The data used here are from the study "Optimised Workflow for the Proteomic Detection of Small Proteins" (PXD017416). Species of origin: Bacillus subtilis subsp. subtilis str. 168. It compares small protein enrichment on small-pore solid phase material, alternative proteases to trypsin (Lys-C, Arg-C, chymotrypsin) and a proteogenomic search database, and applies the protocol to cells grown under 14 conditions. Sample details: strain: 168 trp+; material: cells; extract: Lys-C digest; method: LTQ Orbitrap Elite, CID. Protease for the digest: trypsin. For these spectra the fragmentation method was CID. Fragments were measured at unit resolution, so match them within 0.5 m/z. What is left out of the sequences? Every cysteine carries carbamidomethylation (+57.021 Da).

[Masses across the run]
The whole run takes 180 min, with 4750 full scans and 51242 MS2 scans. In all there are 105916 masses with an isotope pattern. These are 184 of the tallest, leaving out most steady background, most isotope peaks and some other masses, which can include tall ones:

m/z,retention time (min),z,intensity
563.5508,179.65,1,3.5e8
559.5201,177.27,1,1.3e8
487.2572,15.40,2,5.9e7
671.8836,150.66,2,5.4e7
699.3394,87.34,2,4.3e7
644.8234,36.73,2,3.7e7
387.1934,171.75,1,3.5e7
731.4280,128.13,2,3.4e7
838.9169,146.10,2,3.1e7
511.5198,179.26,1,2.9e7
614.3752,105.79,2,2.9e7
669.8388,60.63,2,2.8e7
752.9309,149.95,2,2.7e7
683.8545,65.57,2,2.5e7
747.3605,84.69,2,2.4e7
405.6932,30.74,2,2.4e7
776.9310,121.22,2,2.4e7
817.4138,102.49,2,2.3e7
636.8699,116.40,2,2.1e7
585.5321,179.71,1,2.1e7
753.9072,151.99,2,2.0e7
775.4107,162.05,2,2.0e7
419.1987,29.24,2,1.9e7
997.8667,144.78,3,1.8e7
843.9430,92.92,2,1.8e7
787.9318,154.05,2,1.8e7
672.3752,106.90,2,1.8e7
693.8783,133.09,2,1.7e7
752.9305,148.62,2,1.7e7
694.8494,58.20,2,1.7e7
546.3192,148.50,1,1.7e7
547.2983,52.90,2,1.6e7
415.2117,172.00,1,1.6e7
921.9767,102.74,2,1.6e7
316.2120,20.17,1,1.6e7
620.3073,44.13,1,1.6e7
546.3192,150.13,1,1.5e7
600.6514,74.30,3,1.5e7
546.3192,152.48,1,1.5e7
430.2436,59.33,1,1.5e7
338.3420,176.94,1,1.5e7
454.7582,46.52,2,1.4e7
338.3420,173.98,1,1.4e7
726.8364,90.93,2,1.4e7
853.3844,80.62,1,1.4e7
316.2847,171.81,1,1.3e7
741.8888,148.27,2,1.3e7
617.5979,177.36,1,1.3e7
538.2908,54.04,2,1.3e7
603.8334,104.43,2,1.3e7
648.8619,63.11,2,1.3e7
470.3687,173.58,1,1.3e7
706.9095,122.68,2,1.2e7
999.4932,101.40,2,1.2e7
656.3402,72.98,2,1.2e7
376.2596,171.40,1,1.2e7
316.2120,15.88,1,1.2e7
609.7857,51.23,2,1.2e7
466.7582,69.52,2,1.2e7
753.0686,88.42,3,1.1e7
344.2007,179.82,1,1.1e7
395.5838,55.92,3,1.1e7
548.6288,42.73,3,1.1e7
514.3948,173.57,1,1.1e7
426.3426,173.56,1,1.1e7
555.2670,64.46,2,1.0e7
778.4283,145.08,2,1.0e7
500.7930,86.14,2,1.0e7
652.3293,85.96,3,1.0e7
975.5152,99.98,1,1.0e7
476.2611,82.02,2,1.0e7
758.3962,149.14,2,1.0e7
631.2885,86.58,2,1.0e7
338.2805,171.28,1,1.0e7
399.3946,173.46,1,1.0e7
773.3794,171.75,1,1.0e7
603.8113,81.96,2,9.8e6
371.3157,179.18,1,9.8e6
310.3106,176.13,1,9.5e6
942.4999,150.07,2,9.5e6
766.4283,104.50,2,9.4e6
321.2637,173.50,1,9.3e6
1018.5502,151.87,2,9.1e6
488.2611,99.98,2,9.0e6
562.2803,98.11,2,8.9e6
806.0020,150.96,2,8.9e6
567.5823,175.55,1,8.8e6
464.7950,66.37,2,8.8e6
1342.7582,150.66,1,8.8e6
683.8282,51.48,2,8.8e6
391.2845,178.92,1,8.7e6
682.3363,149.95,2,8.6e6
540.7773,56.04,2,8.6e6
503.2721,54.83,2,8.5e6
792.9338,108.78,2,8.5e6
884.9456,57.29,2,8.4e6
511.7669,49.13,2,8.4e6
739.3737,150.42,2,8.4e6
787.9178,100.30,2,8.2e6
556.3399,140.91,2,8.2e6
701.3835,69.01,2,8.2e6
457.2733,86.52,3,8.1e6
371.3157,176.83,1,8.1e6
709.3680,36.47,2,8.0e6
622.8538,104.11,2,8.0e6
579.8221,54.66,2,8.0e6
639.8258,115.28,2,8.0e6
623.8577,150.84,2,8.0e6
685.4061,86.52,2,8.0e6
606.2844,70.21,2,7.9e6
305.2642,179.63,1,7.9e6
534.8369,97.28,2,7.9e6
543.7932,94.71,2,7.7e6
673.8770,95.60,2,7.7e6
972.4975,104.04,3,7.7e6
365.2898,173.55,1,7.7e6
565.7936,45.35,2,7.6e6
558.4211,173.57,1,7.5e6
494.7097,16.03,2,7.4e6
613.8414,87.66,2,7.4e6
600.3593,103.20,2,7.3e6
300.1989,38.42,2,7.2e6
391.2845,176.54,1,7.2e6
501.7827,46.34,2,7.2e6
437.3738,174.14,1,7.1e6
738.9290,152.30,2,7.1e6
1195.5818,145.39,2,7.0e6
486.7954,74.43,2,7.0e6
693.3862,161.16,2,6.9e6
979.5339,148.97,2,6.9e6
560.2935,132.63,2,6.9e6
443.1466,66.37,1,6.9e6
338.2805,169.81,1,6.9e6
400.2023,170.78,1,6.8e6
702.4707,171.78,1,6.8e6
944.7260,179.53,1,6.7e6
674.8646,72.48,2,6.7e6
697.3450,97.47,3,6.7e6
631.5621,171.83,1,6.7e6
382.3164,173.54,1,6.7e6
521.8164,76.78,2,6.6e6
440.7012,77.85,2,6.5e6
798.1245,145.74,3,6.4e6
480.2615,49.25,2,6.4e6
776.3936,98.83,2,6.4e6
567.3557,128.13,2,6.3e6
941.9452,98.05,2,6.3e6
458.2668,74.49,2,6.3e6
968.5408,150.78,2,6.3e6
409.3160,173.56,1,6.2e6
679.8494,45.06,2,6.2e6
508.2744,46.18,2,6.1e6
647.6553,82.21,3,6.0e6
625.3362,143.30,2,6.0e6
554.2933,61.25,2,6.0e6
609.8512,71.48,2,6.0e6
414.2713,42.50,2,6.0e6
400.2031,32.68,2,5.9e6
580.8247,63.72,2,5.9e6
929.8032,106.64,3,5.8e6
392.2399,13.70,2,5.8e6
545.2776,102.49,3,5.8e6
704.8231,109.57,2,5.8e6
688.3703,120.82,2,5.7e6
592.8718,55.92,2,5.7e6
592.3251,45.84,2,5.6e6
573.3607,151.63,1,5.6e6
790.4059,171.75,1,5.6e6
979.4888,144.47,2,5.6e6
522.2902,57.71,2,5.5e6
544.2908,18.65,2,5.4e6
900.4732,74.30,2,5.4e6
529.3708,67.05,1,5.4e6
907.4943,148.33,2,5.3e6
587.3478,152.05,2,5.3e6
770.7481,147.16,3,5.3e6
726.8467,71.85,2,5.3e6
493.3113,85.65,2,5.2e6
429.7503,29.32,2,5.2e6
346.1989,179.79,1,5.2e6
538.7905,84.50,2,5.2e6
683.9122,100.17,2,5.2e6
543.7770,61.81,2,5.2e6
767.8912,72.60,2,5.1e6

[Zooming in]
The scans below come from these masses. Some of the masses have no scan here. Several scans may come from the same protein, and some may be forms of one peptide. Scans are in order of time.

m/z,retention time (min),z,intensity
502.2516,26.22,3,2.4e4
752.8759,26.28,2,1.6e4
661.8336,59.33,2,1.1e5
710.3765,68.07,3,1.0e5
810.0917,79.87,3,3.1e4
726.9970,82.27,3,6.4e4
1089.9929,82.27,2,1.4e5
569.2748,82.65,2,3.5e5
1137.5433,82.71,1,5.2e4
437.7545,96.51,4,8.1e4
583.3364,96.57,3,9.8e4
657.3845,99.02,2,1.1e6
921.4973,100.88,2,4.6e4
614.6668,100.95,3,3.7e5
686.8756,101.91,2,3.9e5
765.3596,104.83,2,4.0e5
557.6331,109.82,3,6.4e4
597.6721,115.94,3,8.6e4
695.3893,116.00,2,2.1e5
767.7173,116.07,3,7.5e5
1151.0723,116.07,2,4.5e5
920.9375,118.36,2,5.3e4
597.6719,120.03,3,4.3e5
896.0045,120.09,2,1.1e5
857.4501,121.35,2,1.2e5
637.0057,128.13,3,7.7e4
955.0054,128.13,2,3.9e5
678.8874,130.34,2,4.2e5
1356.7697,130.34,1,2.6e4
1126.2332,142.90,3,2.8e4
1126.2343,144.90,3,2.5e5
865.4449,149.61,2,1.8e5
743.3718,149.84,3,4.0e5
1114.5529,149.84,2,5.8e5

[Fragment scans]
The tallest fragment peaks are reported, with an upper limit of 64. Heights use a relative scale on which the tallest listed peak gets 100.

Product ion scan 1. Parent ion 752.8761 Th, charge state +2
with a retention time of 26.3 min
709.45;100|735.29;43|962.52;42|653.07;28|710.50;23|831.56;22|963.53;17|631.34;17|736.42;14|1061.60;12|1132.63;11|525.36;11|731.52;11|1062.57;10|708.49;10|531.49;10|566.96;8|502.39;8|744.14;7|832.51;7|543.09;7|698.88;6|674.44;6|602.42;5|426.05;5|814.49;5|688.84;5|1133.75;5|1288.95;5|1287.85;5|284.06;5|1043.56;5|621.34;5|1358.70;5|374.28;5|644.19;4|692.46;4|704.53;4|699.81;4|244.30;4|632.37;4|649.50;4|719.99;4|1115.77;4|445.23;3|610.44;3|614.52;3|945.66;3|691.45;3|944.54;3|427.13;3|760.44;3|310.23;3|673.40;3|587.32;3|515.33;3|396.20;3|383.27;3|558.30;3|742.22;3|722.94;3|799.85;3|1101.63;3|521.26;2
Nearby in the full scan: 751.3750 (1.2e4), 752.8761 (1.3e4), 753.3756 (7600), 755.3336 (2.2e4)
Hits:
1. AETAAVMAEEQRAK [0.99]
Labelled peaks: y3 at 374.28; y4 at 502.39; a6 at 515.33; b6-H2O at 525.36; y9++ at 531.49; y10++ at 566.96; y11++ at 602.42; y5 at 631.34; y5 13C at 632.37; y12++ at 653.07; b7 at 674.44; y13-H2O++ at 708.49; y6 at 760.44; y7-NH3 at 814.49; y7 at 831.56; y7 13C at 832.51; y8-H2O at 944.54; y8 at 962.52; y8 13C at 963.53; y9-H2O at 1043.56; y9 at 1061.60; y10 at 1132.63; y10 13C at 1133.75; b13 at 1358.70

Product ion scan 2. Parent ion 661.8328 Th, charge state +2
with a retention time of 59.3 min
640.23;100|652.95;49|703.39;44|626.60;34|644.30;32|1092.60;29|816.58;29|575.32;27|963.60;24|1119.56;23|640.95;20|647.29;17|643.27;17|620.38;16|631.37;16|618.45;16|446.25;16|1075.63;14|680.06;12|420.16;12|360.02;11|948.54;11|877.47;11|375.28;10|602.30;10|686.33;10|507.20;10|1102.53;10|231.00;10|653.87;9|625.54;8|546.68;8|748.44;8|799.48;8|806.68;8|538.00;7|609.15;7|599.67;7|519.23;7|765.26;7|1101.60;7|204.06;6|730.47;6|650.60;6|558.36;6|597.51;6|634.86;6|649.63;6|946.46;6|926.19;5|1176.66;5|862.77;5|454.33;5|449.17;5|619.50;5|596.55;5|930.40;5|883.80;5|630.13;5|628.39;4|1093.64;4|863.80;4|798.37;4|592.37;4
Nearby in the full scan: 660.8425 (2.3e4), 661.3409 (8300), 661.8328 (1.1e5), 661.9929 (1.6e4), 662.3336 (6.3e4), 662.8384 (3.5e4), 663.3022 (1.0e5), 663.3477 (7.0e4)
Hits:
1. TEEFLQEAK(+43.01)GK [0.90]
Labelled peaks: y2 at 204.06; b2 at 231.00; y3 at 375.28; y4 at 446.25; b4 at 507.20; y5-NH3 at 558.36; y5 at 575.32; a5 at 592.37; b5-H2O at 602.30; b5 at 620.38; precursor-H2O++ at 652.95; y6-NH3 at 686.33; y6 at 703.39; b6-H2O at 730.47; b6 at 748.44; y7-NH3 at 799.48; y7 at 816.58; b7 at 877.47; b8-H2O at 930.40; y8-NH3 at 946.46; b8 at 948.54; y8 at 963.60; y9-NH3 at 1075.63; y9 at 1092.60; y9 13C at 1093.64; b9-H2O at 1101.60; b9-NH3 at 1102.53; b9 at 1119.56; b10 at 1176.66

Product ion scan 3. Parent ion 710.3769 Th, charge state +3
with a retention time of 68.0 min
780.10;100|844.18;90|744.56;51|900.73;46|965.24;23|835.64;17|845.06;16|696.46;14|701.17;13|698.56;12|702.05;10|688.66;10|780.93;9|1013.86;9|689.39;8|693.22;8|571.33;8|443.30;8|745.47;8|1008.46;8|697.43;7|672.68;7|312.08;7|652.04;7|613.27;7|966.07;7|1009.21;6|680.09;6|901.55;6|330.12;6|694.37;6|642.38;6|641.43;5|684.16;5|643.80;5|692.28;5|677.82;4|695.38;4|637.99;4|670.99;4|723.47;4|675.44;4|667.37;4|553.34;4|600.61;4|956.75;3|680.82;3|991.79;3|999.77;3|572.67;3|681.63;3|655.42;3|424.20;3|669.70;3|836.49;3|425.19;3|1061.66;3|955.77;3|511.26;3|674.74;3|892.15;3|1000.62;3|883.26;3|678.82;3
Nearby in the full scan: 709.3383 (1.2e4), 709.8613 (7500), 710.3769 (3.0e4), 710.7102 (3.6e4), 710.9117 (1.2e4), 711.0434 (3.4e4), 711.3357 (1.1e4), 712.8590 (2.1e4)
Hits:
1. LSELQAANQIAATNAAQMRK [0.99]
Labelled peaks: b3 at 330.12; b4 at 443.30; b5-H2O at 553.34; b5 at 571.33; b6 at 642.38; y12++ at 652.04; b7-NH3 at 696.46; b7-NH3 13C at 697.43; y14++ at 744.56; y15++ at 780.10; y16++ at 844.18; y17++ at 900.73; y18++ at 965.24; y10 at 1061.66

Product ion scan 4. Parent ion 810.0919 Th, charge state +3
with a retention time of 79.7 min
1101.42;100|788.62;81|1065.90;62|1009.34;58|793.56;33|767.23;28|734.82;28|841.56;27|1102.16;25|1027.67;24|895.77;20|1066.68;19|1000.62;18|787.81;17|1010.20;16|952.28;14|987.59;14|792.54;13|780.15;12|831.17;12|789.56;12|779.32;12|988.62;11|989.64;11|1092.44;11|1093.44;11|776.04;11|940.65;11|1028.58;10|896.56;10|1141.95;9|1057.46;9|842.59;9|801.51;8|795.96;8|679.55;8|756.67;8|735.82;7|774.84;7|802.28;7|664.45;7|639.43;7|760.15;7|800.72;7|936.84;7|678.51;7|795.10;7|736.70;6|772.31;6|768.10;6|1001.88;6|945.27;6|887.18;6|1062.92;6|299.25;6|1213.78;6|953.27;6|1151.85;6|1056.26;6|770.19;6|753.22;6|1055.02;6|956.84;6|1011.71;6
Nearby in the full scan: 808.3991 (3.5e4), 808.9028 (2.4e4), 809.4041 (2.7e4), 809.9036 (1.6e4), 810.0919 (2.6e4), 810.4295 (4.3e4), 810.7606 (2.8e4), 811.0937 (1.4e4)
Hits:
1. NLALNIESRGFSVSVYNRSSSK [0.99]
Labelled peaks: b3 at 299.25; b6 at 639.43; y6 at 678.51; y14++ at 787.81; y15++ at 831.17; y7 at 841.56; y7 13C at 842.59; y16++ at 895.77; y8 at 940.65; y17++ at 952.28; y18++ at 1009.34; b9 at 1011.71; y9 at 1027.67; y9 13C at 1028.58; y19++ at 1065.90; y20++ at 1101.42; b21++ at 1141.95; y11 at 1213.78

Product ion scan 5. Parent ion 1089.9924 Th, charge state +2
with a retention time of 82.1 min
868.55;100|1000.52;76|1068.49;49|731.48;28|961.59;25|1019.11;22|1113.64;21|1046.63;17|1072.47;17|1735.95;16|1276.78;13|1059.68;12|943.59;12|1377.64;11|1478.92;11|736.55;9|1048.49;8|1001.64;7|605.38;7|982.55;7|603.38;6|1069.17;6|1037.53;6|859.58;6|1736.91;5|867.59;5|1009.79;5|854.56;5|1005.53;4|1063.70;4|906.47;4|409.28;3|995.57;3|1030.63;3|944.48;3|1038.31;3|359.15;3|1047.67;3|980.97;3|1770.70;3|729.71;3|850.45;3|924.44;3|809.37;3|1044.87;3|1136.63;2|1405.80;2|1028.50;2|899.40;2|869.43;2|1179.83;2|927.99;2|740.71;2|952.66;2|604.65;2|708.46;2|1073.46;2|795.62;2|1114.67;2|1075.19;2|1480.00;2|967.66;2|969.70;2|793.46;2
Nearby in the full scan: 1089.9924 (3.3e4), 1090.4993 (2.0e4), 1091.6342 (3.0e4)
Hits:
1. (+43.01)-VDGEPCTTYIGPDGAGHYVK [0.85]
Labelled peaks: y3 at 409.28; y5 at 603.38; y7 at 731.48; y16++ at 868.55; y9 at 943.59; y9 13C at 944.48; y18++ at 961.59; y10-H2O at 982.55; y10 at 1000.52; y10 13C at 1001.64; y19++ at 1019.11; b9-H2O at 1048.49; y11 at 1113.64; y11 13C at 1114.67; y12 at 1276.78; y13 at 1377.64; y14 at 1478.92; y14 13C at 1480.00; y16 at 1735.95; y16 13C at 1736.91; b17 at 1770.70

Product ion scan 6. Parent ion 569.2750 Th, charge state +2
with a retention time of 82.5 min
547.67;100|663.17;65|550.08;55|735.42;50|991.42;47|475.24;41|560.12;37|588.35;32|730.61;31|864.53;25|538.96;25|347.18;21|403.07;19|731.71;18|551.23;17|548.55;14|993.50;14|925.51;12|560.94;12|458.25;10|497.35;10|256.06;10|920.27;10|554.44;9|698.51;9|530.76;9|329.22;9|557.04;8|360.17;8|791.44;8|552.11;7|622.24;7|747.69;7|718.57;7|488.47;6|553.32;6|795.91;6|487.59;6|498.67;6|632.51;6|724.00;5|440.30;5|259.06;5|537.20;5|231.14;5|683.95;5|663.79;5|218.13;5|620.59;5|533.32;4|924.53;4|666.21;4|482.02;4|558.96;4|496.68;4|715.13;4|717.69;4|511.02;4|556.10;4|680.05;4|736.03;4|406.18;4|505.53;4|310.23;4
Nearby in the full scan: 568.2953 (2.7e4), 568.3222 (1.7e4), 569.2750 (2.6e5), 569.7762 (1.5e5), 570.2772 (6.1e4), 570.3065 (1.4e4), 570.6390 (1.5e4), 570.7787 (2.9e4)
Hits:
1. (+43.01)-TEEFLQEAK [0.90]
Labelled peaks: y2 at 218.13; b2-H2O at 256.06; y3-H2O at 329.22; y3 at 347.18; b3 at 403.07; y4-NH3 at 458.25; y4 at 475.24; y8++ at 497.35; b4 at 550.08; b4 13C at 551.23; precursor-H2O++ at 560.12; y5 at 588.35; b5 at 663.17; y6 at 735.42; b6 at 791.44; y7 at 864.53; b7 at 920.27; b8 at 991.42; y8 at 993.50

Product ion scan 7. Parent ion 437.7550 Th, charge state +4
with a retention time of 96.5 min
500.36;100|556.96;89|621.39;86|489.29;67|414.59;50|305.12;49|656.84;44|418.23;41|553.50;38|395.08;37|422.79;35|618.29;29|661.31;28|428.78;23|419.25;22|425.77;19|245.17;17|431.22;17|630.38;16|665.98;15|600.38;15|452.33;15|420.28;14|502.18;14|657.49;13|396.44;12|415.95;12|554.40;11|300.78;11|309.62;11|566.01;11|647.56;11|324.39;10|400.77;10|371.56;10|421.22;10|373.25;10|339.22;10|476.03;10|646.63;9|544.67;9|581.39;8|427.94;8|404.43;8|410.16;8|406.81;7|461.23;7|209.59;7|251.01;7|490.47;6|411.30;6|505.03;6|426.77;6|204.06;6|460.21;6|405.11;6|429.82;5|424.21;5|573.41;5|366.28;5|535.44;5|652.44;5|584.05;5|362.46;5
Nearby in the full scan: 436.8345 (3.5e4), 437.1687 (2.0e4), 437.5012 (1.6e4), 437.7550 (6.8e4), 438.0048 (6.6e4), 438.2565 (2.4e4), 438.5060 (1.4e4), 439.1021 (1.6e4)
Hits:
1. EAHELVKPILEAISAK [0.99]
Labelled peaks: y3 at 305.12; b7++ at 404.43; y4 at 418.23; y8++ at 422.79; y5 at 489.29; y5 13C at 490.47; b9-H2O++ at 500.36; y10++ at 535.44; b10-H2O++ at 556.96; b10++ at 566.01; y6 at 618.29; b11++ at 630.38; b6-H2O at 661.31; b12++ at 665.98

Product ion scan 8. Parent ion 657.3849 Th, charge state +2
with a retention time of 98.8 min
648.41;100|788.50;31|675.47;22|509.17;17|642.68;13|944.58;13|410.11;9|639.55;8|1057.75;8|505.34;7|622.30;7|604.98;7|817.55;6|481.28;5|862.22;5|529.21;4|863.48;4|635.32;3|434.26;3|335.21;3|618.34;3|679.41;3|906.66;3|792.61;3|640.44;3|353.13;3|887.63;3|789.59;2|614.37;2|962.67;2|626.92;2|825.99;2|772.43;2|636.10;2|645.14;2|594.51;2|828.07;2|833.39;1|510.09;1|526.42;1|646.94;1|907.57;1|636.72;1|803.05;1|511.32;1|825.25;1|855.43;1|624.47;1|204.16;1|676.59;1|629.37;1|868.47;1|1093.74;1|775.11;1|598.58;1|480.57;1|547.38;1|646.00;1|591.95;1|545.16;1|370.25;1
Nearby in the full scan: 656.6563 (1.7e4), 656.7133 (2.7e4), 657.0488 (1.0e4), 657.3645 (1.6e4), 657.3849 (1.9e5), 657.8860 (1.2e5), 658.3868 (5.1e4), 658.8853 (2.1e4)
Hits:
1. QQIGVIGLAVMGK [0.99]
Labelled peaks: y3 at 335.21; b3-NH3 at 353.13; b4-NH3 at 410.11; y4 at 434.26; y5 at 505.34; b5-NH3 at 509.17; b5-NH3 13C at 510.09; y6 at 618.34; b6-NH3 at 622.30; b6 at 639.55; b6 13C at 640.44; precursor-H2O++ at 648.41; y7 at 675.47; y7 13C at 676.59; b7-NH3 at 679.41; y8 at 788.50; y8 13C at 789.59; b8-NH3 at 792.61; b9-NH3 at 863.48; y9 at 887.63; y10 at 944.58; b10-NH3 at 962.67; y11 at 1057.75

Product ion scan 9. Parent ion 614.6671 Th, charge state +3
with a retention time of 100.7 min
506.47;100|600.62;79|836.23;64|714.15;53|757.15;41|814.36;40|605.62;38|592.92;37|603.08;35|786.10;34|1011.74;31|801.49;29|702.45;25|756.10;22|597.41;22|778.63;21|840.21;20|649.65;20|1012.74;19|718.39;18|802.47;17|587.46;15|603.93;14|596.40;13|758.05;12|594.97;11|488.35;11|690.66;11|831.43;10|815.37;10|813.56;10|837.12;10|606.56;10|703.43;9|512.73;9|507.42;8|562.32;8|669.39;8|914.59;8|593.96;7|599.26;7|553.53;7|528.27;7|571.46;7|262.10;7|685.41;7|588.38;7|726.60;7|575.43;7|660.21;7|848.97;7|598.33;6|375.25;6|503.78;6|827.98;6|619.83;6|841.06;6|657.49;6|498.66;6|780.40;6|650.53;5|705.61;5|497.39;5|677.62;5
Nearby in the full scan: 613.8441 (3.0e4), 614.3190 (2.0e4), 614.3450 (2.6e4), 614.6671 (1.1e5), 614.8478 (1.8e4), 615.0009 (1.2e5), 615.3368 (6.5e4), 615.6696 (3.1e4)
Hits:
1. K(+43.01)DEETGKPLVDVILDK [0.50]
2. (+43.01)-KDEETGKPLVDVILDK [0.40]
Labelled peaks for the leading candidate: y2 at 262.10; y3 at 375.25; y4 at 488.35; y9++ at 506.47; b4-NH3 at 528.27; y5 at 587.46; y5 13C at 588.38; y12++ at 649.65; y6 at 702.45; y13++ at 714.15; y14++ at 778.63; y7 at 801.49; y7 13C at 802.47; b7-H2O at 813.56; b7-NH3 at 814.36; b7-NH3 13C at 815.37; b7 at 831.43; y15++ at 836.23; y8 at 914.59; y9 at 1011.74; y9 13C at 1012.74

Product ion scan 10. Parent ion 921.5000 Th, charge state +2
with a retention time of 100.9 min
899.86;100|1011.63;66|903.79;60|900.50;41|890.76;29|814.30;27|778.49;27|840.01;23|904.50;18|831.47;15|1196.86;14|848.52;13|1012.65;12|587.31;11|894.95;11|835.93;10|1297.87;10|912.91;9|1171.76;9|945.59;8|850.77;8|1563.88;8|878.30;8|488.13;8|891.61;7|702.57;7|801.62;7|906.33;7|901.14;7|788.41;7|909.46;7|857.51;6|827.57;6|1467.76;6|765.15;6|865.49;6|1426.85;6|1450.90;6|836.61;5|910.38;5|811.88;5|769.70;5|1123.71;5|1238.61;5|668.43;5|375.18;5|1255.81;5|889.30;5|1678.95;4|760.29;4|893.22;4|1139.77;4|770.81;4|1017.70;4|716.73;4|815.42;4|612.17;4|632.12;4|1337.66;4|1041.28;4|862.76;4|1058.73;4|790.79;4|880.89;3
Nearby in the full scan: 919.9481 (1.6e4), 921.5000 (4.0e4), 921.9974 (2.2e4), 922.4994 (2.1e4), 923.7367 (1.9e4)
Hits:
1. (+43.01)-KDEETGKPLVDVILDK [0.45]
2. K(+43.01)DEETGKPLVDVILDK [0.40]
Labelled peaks for the leading candidate: y3 at 375.18; y5 at 587.31; y6 at 702.57; y14++ at 778.49; y7 at 801.62; b7-NH3 at 814.30; b7-NH3 13C at 815.42; b7 at 831.47; y15++ at 835.93; b15++ at 848.52; a8 at 900.50; y9 at 1011.63; y9 13C at 1012.65; b10-NH3 at 1123.71; y10 at 1139.77; y11 at 1196.86; b11-NH3 at 1238.61; b11 at 1255.81; y12 at 1297.87; b12-NH3 at 1337.66; y13 at 1426.85; b13-NH3 at 1450.90; b13 at 1467.76; b14-NH3 at 1563.88; b15-NH3 at 1678.95

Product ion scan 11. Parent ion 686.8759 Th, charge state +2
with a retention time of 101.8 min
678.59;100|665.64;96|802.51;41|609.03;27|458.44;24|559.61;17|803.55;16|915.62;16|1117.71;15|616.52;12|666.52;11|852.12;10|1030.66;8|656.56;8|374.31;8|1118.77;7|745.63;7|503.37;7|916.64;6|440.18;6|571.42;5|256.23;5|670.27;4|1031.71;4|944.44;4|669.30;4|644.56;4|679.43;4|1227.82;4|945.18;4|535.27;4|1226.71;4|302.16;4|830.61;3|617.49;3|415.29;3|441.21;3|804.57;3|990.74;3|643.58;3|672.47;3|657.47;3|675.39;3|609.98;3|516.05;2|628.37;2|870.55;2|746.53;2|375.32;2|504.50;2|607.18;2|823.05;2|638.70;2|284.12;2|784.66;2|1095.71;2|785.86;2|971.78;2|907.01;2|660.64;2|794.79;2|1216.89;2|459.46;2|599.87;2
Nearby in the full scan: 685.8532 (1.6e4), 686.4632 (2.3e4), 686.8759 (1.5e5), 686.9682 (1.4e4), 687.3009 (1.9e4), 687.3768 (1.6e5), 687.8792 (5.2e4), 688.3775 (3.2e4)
Hits:
1. (+43.01)-LVSDIGELEARK [0.90]
Labelled peaks: b2 at 256.23; y3 at 374.31; y3 13C at 375.32; b4 or y8++ at 458.44; y4 at 503.37; y4 13C at 504.50; y9++ at 516.05; y10++ at 559.61; b5 at 571.42; y11++ at 609.03; y5 at 616.52; y5 13C at 617.49; b6 at 628.37; y6 at 745.63; y6 13C at 746.53; y7 at 802.51; y7 13C at 803.55; b8 at 870.55; y8 at 915.62; y8 13C at 916.64; y9 at 1030.66; y9 13C at 1031.71; y10 at 1117.71; y10 13C at 1118.77; b11 at 1226.71

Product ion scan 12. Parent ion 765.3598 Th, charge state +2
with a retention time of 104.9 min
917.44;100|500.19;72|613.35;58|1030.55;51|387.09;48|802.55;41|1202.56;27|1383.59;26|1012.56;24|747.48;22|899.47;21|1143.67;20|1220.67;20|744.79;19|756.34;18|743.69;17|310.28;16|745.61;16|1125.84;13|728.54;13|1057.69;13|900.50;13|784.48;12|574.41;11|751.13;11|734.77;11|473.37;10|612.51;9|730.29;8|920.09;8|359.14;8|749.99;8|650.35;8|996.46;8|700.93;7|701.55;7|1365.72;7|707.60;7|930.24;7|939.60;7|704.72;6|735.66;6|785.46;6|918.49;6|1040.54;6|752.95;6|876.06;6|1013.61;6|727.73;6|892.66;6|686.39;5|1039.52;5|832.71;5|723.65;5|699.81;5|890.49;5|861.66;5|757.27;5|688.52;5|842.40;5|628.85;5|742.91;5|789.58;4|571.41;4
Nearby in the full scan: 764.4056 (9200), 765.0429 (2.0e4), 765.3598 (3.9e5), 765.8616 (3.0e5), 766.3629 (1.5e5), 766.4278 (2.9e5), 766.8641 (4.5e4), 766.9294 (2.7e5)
Hits:
1. (+43.01)-DDILIDGGNTYYK [0.90]
Labelled peaks: y2 at 310.28; a3 at 359.14; b3 at 387.09; y3 at 473.37; b4 at 500.19; y4 at 574.41; b5 at 613.35; y5 at 688.52; b6 at 728.54; precursor-H2O++ at 756.34; y7-H2O at 784.48; y7 at 802.55; b8 at 842.40; y8-H2O at 899.47; y8-H2O 13C at 900.50; y8 at 917.44; y8 13C at 918.49; b9-NH3 at 939.60; y9-H2O at 1012.56; y9 at 1030.55; b10-H2O at 1039.52; b10-NH3 at 1040.54; b10 at 1057.69; y10 at 1143.67; b11-H2O at 1202.56; b11 at 1220.67; b12-H2O at 1365.72; b12 at 1383.59

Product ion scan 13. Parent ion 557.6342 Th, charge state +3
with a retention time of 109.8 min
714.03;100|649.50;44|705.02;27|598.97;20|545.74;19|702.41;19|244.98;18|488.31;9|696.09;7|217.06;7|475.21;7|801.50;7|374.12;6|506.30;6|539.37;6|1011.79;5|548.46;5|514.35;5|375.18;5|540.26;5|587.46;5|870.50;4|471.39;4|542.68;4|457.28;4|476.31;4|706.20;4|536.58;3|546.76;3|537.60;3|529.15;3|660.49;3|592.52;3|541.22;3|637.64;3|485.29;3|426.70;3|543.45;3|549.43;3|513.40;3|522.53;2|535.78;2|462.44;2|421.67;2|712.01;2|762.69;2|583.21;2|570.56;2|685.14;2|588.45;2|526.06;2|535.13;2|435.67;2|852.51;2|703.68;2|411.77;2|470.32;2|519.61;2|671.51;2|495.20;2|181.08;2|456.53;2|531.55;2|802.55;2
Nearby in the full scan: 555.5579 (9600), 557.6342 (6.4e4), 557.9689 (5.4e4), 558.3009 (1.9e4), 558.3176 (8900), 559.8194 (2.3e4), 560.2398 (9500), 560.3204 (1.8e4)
Hits:
1. DEETGKPLVDVILDK [0.99]
Labelled peaks: a2 at 217.06; b2 or y4++ at 244.98; b3 at 374.12; b4 at 475.21; b9++ at 485.29; y4 at 488.31; y9++ at 506.30; y5 at 587.46; y5 13C at 588.45; y11++ at 598.97; y12++ at 649.50; y6 at 702.41; y13-H2O++ at 705.02; y13++ at 714.03; y7 at 801.50; y7 13C at 802.55; b8 at 870.50

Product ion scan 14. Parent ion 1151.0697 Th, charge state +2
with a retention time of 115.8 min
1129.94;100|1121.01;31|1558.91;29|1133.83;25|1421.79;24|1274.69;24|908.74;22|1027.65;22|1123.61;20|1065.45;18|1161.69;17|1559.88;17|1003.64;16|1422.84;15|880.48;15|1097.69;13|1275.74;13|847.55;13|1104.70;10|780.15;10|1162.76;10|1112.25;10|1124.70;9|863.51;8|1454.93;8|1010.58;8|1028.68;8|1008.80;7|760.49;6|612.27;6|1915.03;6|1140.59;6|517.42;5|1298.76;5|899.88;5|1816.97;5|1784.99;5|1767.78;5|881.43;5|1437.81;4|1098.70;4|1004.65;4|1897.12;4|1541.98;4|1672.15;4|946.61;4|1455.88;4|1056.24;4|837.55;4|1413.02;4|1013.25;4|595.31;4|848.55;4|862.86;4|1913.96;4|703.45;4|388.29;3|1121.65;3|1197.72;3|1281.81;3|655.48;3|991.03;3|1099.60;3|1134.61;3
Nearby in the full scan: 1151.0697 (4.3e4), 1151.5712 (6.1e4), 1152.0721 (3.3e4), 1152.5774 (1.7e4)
Hits:
1. (+43.01)-ELAESGIHFIGTGVSGGEEGALK [0.85]
Labelled peaks: y4 at 388.29; y5 at 517.42; b6-H2O at 612.27; y7 at 703.45; y8 at 760.49; y16++ at 780.15; y9 at 847.55; y9 13C at 848.55; b8-NH3 at 863.51; b8 at 880.48; b8 13C at 881.43; y19++ at 908.74; y10 at 946.61; y11 at 1003.64; y11 13C at 1004.65; y21++ at 1008.80; b9-NH3 at 1010.58; b9 at 1027.65; b9 13C at 1028.68; y22-H2O++ at 1056.24; y22++ at 1065.45; y12 at 1104.70; b10-NH3 at 1123.61; b10-NH3 13C at 1124.70; b10 at 1140.59; y13 at 1161.69; y13 13C at 1162.76; b11 at 1197.72; y14 at 1274.69; y14 13C at 1275.74; b12 at 1298.76; y15 at 1421.79; y15 13C at 1422.84; b14-NH3 at 1437.81; b14 at 1454.93; b14 13C at 1455.88; y16 at 1558.91; y16 13C at 1559.88; b18 at 1784.99; b19 at 1913.96

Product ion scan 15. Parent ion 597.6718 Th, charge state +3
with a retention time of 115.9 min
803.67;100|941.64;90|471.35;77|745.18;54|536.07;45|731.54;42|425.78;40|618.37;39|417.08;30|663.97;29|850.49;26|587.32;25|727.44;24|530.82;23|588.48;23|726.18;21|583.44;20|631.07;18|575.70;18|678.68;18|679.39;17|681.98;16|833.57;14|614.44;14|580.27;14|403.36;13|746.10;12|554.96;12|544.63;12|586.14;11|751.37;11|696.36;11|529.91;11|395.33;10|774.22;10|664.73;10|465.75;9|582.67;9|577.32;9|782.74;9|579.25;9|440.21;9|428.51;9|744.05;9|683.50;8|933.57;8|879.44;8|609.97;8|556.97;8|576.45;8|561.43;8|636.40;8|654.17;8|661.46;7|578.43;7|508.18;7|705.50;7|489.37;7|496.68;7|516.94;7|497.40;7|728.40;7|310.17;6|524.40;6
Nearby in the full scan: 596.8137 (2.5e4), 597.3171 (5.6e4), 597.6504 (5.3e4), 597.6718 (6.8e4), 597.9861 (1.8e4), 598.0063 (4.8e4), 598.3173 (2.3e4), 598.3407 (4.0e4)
Hits: unknown

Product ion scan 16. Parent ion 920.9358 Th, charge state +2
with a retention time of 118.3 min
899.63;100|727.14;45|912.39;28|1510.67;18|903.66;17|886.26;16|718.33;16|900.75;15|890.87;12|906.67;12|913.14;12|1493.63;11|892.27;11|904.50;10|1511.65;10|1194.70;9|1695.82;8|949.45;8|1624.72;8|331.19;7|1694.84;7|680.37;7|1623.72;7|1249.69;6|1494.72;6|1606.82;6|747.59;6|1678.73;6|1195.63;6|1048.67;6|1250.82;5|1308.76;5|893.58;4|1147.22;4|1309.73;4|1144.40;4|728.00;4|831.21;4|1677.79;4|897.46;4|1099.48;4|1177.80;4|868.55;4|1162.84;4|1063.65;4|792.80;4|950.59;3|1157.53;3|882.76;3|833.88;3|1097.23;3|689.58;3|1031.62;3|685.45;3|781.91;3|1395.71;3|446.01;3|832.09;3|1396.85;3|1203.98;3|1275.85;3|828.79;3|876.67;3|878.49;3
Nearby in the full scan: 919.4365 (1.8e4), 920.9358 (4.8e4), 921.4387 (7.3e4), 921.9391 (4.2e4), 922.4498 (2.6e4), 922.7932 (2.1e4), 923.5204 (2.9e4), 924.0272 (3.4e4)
Hits:
1. (+43.01)-MVDQYLRNMNSDLAK [0.90]
Labelled peaks: y3 at 331.19; b5 at 680.37; y12-H2O++ or y12-NH3++ at 718.33; y12++ at 727.14; y14++ at 833.88; y8 at 892.27; b7 at 949.45; b7 13C at 950.59; y9-NH3 at 1031.62; y9 at 1048.67; b8 at 1063.65; b9 at 1194.70; b9 13C at 1195.63; b10 at 1308.76; b10 13C at 1309.73; b11 at 1395.71; b11 13C at 1396.85; b12-NH3 at 1493.63; b12-NH3 13C at 1494.72; b12 at 1510.67; b12 13C at 1511.65; b13-NH3 at 1606.82; b13 at 1623.72; b13 13C at 1624.72; b14-NH3 at 1677.79; b14 at 1694.84; b14 13C at 1695.82

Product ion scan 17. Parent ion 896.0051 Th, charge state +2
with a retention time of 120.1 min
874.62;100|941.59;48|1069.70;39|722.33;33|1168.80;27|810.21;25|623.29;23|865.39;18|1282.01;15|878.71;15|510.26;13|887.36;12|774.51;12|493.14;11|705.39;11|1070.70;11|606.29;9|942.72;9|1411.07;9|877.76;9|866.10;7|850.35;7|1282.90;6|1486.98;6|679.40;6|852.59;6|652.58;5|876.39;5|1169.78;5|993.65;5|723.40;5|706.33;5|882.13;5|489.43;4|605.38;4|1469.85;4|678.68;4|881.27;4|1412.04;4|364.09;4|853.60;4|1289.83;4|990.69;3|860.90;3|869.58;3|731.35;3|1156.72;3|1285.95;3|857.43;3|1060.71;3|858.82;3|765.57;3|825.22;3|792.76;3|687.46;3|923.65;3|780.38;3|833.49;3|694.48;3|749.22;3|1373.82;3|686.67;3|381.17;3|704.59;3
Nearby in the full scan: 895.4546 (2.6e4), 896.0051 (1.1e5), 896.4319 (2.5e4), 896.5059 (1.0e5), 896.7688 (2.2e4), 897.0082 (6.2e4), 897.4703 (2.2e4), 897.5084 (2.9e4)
Hits:
1. (+43.01)-EAHELVKPILEAISAK [0.85]
Labelled peaks: b3 at 381.17; y5 at 489.43; b4 at 510.26; b5-H2O at 605.38; b5-NH3 at 606.29; b5 at 623.29; a6 at 694.48; b6-NH3 at 705.39; b6-NH3 13C at 706.33; b6 at 722.33; b6 13C at 723.40; y7 at 731.35; y14++ at 774.51; y15++ at 810.21; b7-NH3 at 833.49; b7 at 850.35; precursor-H2O++ at 887.36; y9-H2O at 923.65; y9 at 941.59; y9 13C at 942.72; b9 at 1060.71; y10 at 1069.70; y10 13C at 1070.70; b10-NH3 at 1156.72; y11 at 1168.80; y11 13C at 1169.78; y12 at 1282.01; y12 13C at 1282.90; b12 at 1373.82; y13 at 1411.07; y13 13C at 1412.04; b13-NH3 at 1469.85; b13 at 1486.98

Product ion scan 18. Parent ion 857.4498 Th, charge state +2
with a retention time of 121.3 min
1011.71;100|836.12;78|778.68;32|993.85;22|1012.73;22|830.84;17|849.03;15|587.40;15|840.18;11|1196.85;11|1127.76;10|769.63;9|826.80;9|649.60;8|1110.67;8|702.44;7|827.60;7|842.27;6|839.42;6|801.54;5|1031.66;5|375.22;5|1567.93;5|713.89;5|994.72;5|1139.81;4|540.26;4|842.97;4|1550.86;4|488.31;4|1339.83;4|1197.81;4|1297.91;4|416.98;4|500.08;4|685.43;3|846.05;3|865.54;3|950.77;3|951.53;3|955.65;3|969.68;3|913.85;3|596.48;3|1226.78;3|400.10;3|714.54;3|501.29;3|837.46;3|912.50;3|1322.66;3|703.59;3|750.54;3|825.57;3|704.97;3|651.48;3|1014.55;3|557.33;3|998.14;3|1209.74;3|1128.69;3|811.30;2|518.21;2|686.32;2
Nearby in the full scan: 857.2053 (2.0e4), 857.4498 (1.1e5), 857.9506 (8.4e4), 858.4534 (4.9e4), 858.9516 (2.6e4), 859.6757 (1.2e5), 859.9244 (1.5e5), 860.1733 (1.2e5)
Compared with scan 13, this peptide measures about 43.00 Da heavier. Shared peaks include scan 13's y4, y5, y6, y7 and y12++. Shifted by that mass: that scan's b4 to 518.21.
Hits:
1. (+43.01)-DEETGKPLVDVILDK [0.85]
Labelled peaks: y3 at 375.22; y4 at 488.31; b4 at 518.21; b5-H2O at 557.33; y5 at 587.40; y12++ at 649.60; y6 at 702.44; y6 13C at 703.59; y14-H2O++ at 769.63; y14++ at 778.68; y7 at 801.54; y9-H2O at 993.85; y9 at 1011.71; b10-NH3 at 1110.67; b10 at 1127.76; b10 13C at 1128.69; y10 at 1139.81; y11 at 1196.85; y11 13C at 1197.81; b11-NH3 at 1209.74; b11 at 1226.78; y12 at 1297.91; b12-NH3 at 1322.66; b12 at 1339.83; b14-NH3 at 1550.86; b14 at 1567.93

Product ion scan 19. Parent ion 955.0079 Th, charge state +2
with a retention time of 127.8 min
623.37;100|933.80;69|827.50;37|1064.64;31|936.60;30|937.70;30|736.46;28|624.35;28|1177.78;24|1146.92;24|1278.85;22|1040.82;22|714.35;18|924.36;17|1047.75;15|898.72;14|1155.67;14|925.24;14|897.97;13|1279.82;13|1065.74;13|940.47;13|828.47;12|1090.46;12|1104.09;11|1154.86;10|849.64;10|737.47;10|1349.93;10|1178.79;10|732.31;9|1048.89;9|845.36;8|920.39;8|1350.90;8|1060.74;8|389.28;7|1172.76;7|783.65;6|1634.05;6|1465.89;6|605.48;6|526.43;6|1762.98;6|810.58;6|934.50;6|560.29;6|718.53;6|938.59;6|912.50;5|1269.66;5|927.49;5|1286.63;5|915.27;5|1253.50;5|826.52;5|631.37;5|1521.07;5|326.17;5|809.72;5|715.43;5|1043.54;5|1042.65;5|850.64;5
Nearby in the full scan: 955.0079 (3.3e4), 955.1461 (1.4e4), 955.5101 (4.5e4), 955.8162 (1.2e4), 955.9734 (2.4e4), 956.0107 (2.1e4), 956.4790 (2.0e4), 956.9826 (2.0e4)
Hits:
1. (+43.01)-AGTATDATIQSLLPHLEK [0.85]
Labelled peaks: b4-H2O at 326.17; y3 at 389.28; y4 at 526.43; b6 at 560.29; y5-H2O at 605.48; y5 at 623.37; y5 13C at 624.35; b7 at 631.37; b8-H2O at 714.35; b8-H2O 13C at 715.43; y6-H2O at 718.53; b8 at 732.31; y6 at 736.46; y6 13C at 737.47; y14++ at 783.65; b9-H2O at 827.50; b9-H2O 13C at 828.47; b9 at 845.36; y7 at 849.64; y7 13C at 850.64; y17++ at 897.97; y8 at 936.60; b11-H2O at 1042.65; b11-NH3 at 1043.54; y9 at 1064.64; y9 13C at 1065.74; b12-H2O at 1155.67; y10 at 1177.78; y10 13C at 1178.79; b13-NH3 at 1269.66; y11 at 1278.85; y11 13C at 1279.82; b13 at 1286.63; y12 at 1349.93; y12 13C at 1350.90; b16 at 1634.05; b17 at 1762.98

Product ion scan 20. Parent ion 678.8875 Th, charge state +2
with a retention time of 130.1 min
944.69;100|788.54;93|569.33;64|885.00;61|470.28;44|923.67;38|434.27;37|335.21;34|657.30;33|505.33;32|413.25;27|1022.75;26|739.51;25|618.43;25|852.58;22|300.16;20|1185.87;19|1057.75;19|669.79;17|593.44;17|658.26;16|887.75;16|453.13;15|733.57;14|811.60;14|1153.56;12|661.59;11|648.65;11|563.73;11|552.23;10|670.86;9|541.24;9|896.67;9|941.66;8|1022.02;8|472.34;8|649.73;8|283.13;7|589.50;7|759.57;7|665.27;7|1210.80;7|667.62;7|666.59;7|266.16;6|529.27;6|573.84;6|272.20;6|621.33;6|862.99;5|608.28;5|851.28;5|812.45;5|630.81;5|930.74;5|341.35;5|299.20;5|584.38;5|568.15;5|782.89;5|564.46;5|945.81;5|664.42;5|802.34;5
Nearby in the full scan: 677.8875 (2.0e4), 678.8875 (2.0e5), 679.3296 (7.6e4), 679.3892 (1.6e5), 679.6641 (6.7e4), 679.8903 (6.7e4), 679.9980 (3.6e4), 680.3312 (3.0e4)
Compared with scan 8, the neutral mass is about 43.01 Da heavier. The peaks in common include scan 8's y3, y4, y5, y6, y8, y9, y10 and y11.
Hits:
1. (+43.01)-QQIGVIGLAVMGK [0.90]
Labelled peaks: a2 at 272.20; b2-NH3 at 283.13; b2 at 300.16; y3 at 335.21; b3 at 413.25; y4 at 434.27; b4-NH3 at 453.13; b4 at 470.28; y5 at 505.33; b5-NH3 at 552.23; b5 at 569.33; y12++ at 593.44; y6 at 618.43; b6-H2O at 664.42; precursor-H2O++ at 669.79; b7 at 739.51; y8 at 788.54; b8 at 852.58; y9 at 887.75; b9 at 923.67; y10 at 944.69; y10 13C at 945.81; b10 at 1022.75; y11 at 1057.75; y12 at 1185.87; b12 at 1210.80

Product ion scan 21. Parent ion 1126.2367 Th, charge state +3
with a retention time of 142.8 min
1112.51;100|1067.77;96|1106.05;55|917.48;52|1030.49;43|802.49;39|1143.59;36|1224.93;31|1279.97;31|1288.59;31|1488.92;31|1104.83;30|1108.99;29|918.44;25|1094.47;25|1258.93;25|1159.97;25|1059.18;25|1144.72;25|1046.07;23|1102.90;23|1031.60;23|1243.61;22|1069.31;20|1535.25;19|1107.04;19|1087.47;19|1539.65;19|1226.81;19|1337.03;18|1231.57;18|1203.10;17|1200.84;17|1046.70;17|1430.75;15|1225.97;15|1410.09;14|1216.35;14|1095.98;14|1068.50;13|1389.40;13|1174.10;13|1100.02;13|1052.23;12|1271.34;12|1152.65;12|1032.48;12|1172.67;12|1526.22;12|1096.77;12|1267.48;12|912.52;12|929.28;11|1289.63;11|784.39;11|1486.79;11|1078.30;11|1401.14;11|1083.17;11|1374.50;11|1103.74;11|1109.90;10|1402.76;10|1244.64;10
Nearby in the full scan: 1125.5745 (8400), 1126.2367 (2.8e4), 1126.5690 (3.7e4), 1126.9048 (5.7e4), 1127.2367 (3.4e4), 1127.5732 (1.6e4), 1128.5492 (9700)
Hits: none found

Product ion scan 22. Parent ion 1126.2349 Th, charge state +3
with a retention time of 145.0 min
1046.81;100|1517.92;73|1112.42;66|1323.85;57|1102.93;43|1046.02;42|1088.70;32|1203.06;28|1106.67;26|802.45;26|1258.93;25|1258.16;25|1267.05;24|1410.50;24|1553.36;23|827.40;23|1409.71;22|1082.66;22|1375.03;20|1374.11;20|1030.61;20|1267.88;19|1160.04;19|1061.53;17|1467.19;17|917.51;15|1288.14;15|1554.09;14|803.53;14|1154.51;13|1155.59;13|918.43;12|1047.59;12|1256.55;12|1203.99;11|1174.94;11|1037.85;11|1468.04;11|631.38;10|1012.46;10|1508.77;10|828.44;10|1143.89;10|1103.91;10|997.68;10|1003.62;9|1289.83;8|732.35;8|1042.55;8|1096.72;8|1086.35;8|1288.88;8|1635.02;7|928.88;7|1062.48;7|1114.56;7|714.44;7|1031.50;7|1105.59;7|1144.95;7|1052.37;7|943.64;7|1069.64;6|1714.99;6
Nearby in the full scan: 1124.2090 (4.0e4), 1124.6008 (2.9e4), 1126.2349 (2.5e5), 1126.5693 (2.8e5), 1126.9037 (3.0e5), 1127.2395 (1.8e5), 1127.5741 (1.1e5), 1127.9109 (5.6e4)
Against scan 12, this peptide measures about 1846.98 Da heavier. Shared peaks include scan 12's y7, y8 and y9.
Hits:
1. (+43.01)-AGTATDATIQSLLPHLEKDDILIDGGNTYYK [0.75]
Labelled peaks: b7 or b18+++ at 631.38; b8-H2O at 714.44; b8 at 732.35; y7 at 802.45; y7 13C at 803.53; b9-H2O at 827.40; b9-H2O 13C at 828.44; y8 at 917.51; y16++ at 928.88; y17++ at 997.68; b19++ at 1003.62; y9-H2O at 1012.46; y9 at 1030.61; y9 13C at 1031.50; b11-H2O at 1042.55; y18++ at 1046.02; y30+++ at 1088.70; y19++ at 1102.93; y21++ at 1203.06; y11 at 1256.55; y22++ at 1267.05; b24++ at 1288.14; y24++ at 1374.11; y25++ at 1409.71; y26++ at 1467.19

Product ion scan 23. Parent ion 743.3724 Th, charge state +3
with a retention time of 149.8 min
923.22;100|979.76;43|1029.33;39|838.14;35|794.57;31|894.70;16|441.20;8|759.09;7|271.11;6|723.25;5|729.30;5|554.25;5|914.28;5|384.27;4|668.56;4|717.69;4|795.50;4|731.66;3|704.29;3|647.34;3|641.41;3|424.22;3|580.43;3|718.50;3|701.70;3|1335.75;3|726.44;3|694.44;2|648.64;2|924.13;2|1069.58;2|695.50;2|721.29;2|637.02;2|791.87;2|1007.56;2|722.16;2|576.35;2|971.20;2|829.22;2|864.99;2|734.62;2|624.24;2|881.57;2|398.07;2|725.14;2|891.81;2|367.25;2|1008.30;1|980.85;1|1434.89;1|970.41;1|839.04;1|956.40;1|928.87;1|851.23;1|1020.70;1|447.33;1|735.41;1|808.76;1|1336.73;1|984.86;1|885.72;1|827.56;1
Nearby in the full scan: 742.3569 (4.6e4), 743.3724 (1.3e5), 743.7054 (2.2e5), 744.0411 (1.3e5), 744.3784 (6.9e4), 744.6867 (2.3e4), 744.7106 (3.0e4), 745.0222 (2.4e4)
Hits:
1. (+43.01)-QVLGLSADELHEVFAEWNK [0.85]
Labelled peaks: b2 at 271.11; b3 at 384.27; b4-NH3 at 424.22; b4 at 441.20; b5 at 554.25; y9++ at 580.43; y10++ at 637.02; b6 at 641.41; y5 at 647.34; b12++ at 668.56; b7-H2O at 694.44; y11++ at 701.70; y12++ at 759.09; y13++ or y6 at 794.57; y14++ at 838.14; y15++ at 894.70; y16++ at 923.22; y17++ at 979.76; y18++ at 1029.33; b10 at 1069.58; b12 at 1335.75; b12 13C at 1336.73

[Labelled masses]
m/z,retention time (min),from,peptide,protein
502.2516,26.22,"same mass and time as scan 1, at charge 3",AETAAVMAEEQRAK,ydjF
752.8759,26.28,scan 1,AETAAVMAEEQRAK,ydjF
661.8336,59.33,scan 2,TEEFLQEAK(+43.01)GK,gndA
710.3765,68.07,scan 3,LSELQAANQIAATNAAQMRK,ydjF
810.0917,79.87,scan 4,NLALNIESRGFSVSVYNRSSSK,gndA
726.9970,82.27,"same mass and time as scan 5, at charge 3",(+43.01)-VDGEPCTTYIGPDGAGHYVK,gndA
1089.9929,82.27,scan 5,(+43.01)-VDGEPCTTYIGPDGAGHYVK,gndA
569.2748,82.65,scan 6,(+43.01)-TEEFLQEAK,gndA
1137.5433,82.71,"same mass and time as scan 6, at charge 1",(+43.01)-TEEFLQEAK,gndA
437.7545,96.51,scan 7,EAHELVKPILEAISAK,gndA
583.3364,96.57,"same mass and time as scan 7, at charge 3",EAHELVKPILEAISAK,gndA
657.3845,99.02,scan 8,QQIGVIGLAVMGK,gndA
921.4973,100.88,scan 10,(+43.01)-KDEETGKPLVDVILDK (site uncertain),gndA
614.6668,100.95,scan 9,K(+43.01)DEETGKPLVDVILDK (site uncertain),gndA
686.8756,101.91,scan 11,(+43.01)-LVSDIGELEARK,ydjF
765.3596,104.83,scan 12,(+43.01)-DDILIDGGNTYYK,gndA
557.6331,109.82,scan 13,DEETGKPLVDVILDK,gndA
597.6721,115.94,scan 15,unknown,-
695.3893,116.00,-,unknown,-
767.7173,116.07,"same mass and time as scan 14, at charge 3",(+43.01)-ELAESGIHFIGTGVSGGEEGALK,gndA
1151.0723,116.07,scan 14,(+43.01)-ELAESGIHFIGTGVSGGEEGALK,gndA
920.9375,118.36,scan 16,(+43.01)-MVDQYLRNMNSDLAK,ydjF
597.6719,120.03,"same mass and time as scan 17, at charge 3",(+43.01)-EAHELVKPILEAISAK,gndA
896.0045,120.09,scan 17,(+43.01)-EAHELVKPILEAISAK,gndA
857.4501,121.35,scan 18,(+43.01)-DEETGKPLVDVILDK,gndA
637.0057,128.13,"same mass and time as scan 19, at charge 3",(+43.01)-AGTATDATIQSLLPHLEK,gndA
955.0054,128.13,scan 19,(+43.01)-AGTATDATIQSLLPHLEK,gndA
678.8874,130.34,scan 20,(+43.01)-QQIGVIGLAVMGK,gndA
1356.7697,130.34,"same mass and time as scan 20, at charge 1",(+43.01)-QQIGVIGLAVMGK,gndA
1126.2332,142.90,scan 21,unknown,-
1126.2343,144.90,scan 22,(+43.01)-AGTATDATIQSLLPHLEKDDILIDGGNTYYK (uncertain),"gndA, if the peptide is right"
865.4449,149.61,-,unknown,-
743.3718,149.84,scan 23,(+43.01)-QVLGLSADELHEVFAEWNK,gndA
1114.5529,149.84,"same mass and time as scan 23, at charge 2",(+43.01)-QVLGLSADELHEVFAEWNK,gndA

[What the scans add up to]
- Scans 1, 3, 11 and 16: 4 peptides of Phage shock protein A homolog (ydjF, P54617). These scans cover residues 28-42, 45-58, 101-120 and 125-136 of its 227 residues.
- Scans 2, 4, 5, 6, 7, 8, 9, 10, 12, 13, 14, 17, 18, 19, 20 and 23: 12 peptides of 6-phosphogluconate dehydrogenase, NADP(+)-dependent, decarboxylating (gndA, P80859). These scans cover residues 4-49, 76-106, 114-136, 147-182, 205-223 and 241-256 of its 469 residues. Scan 22 may belong here too.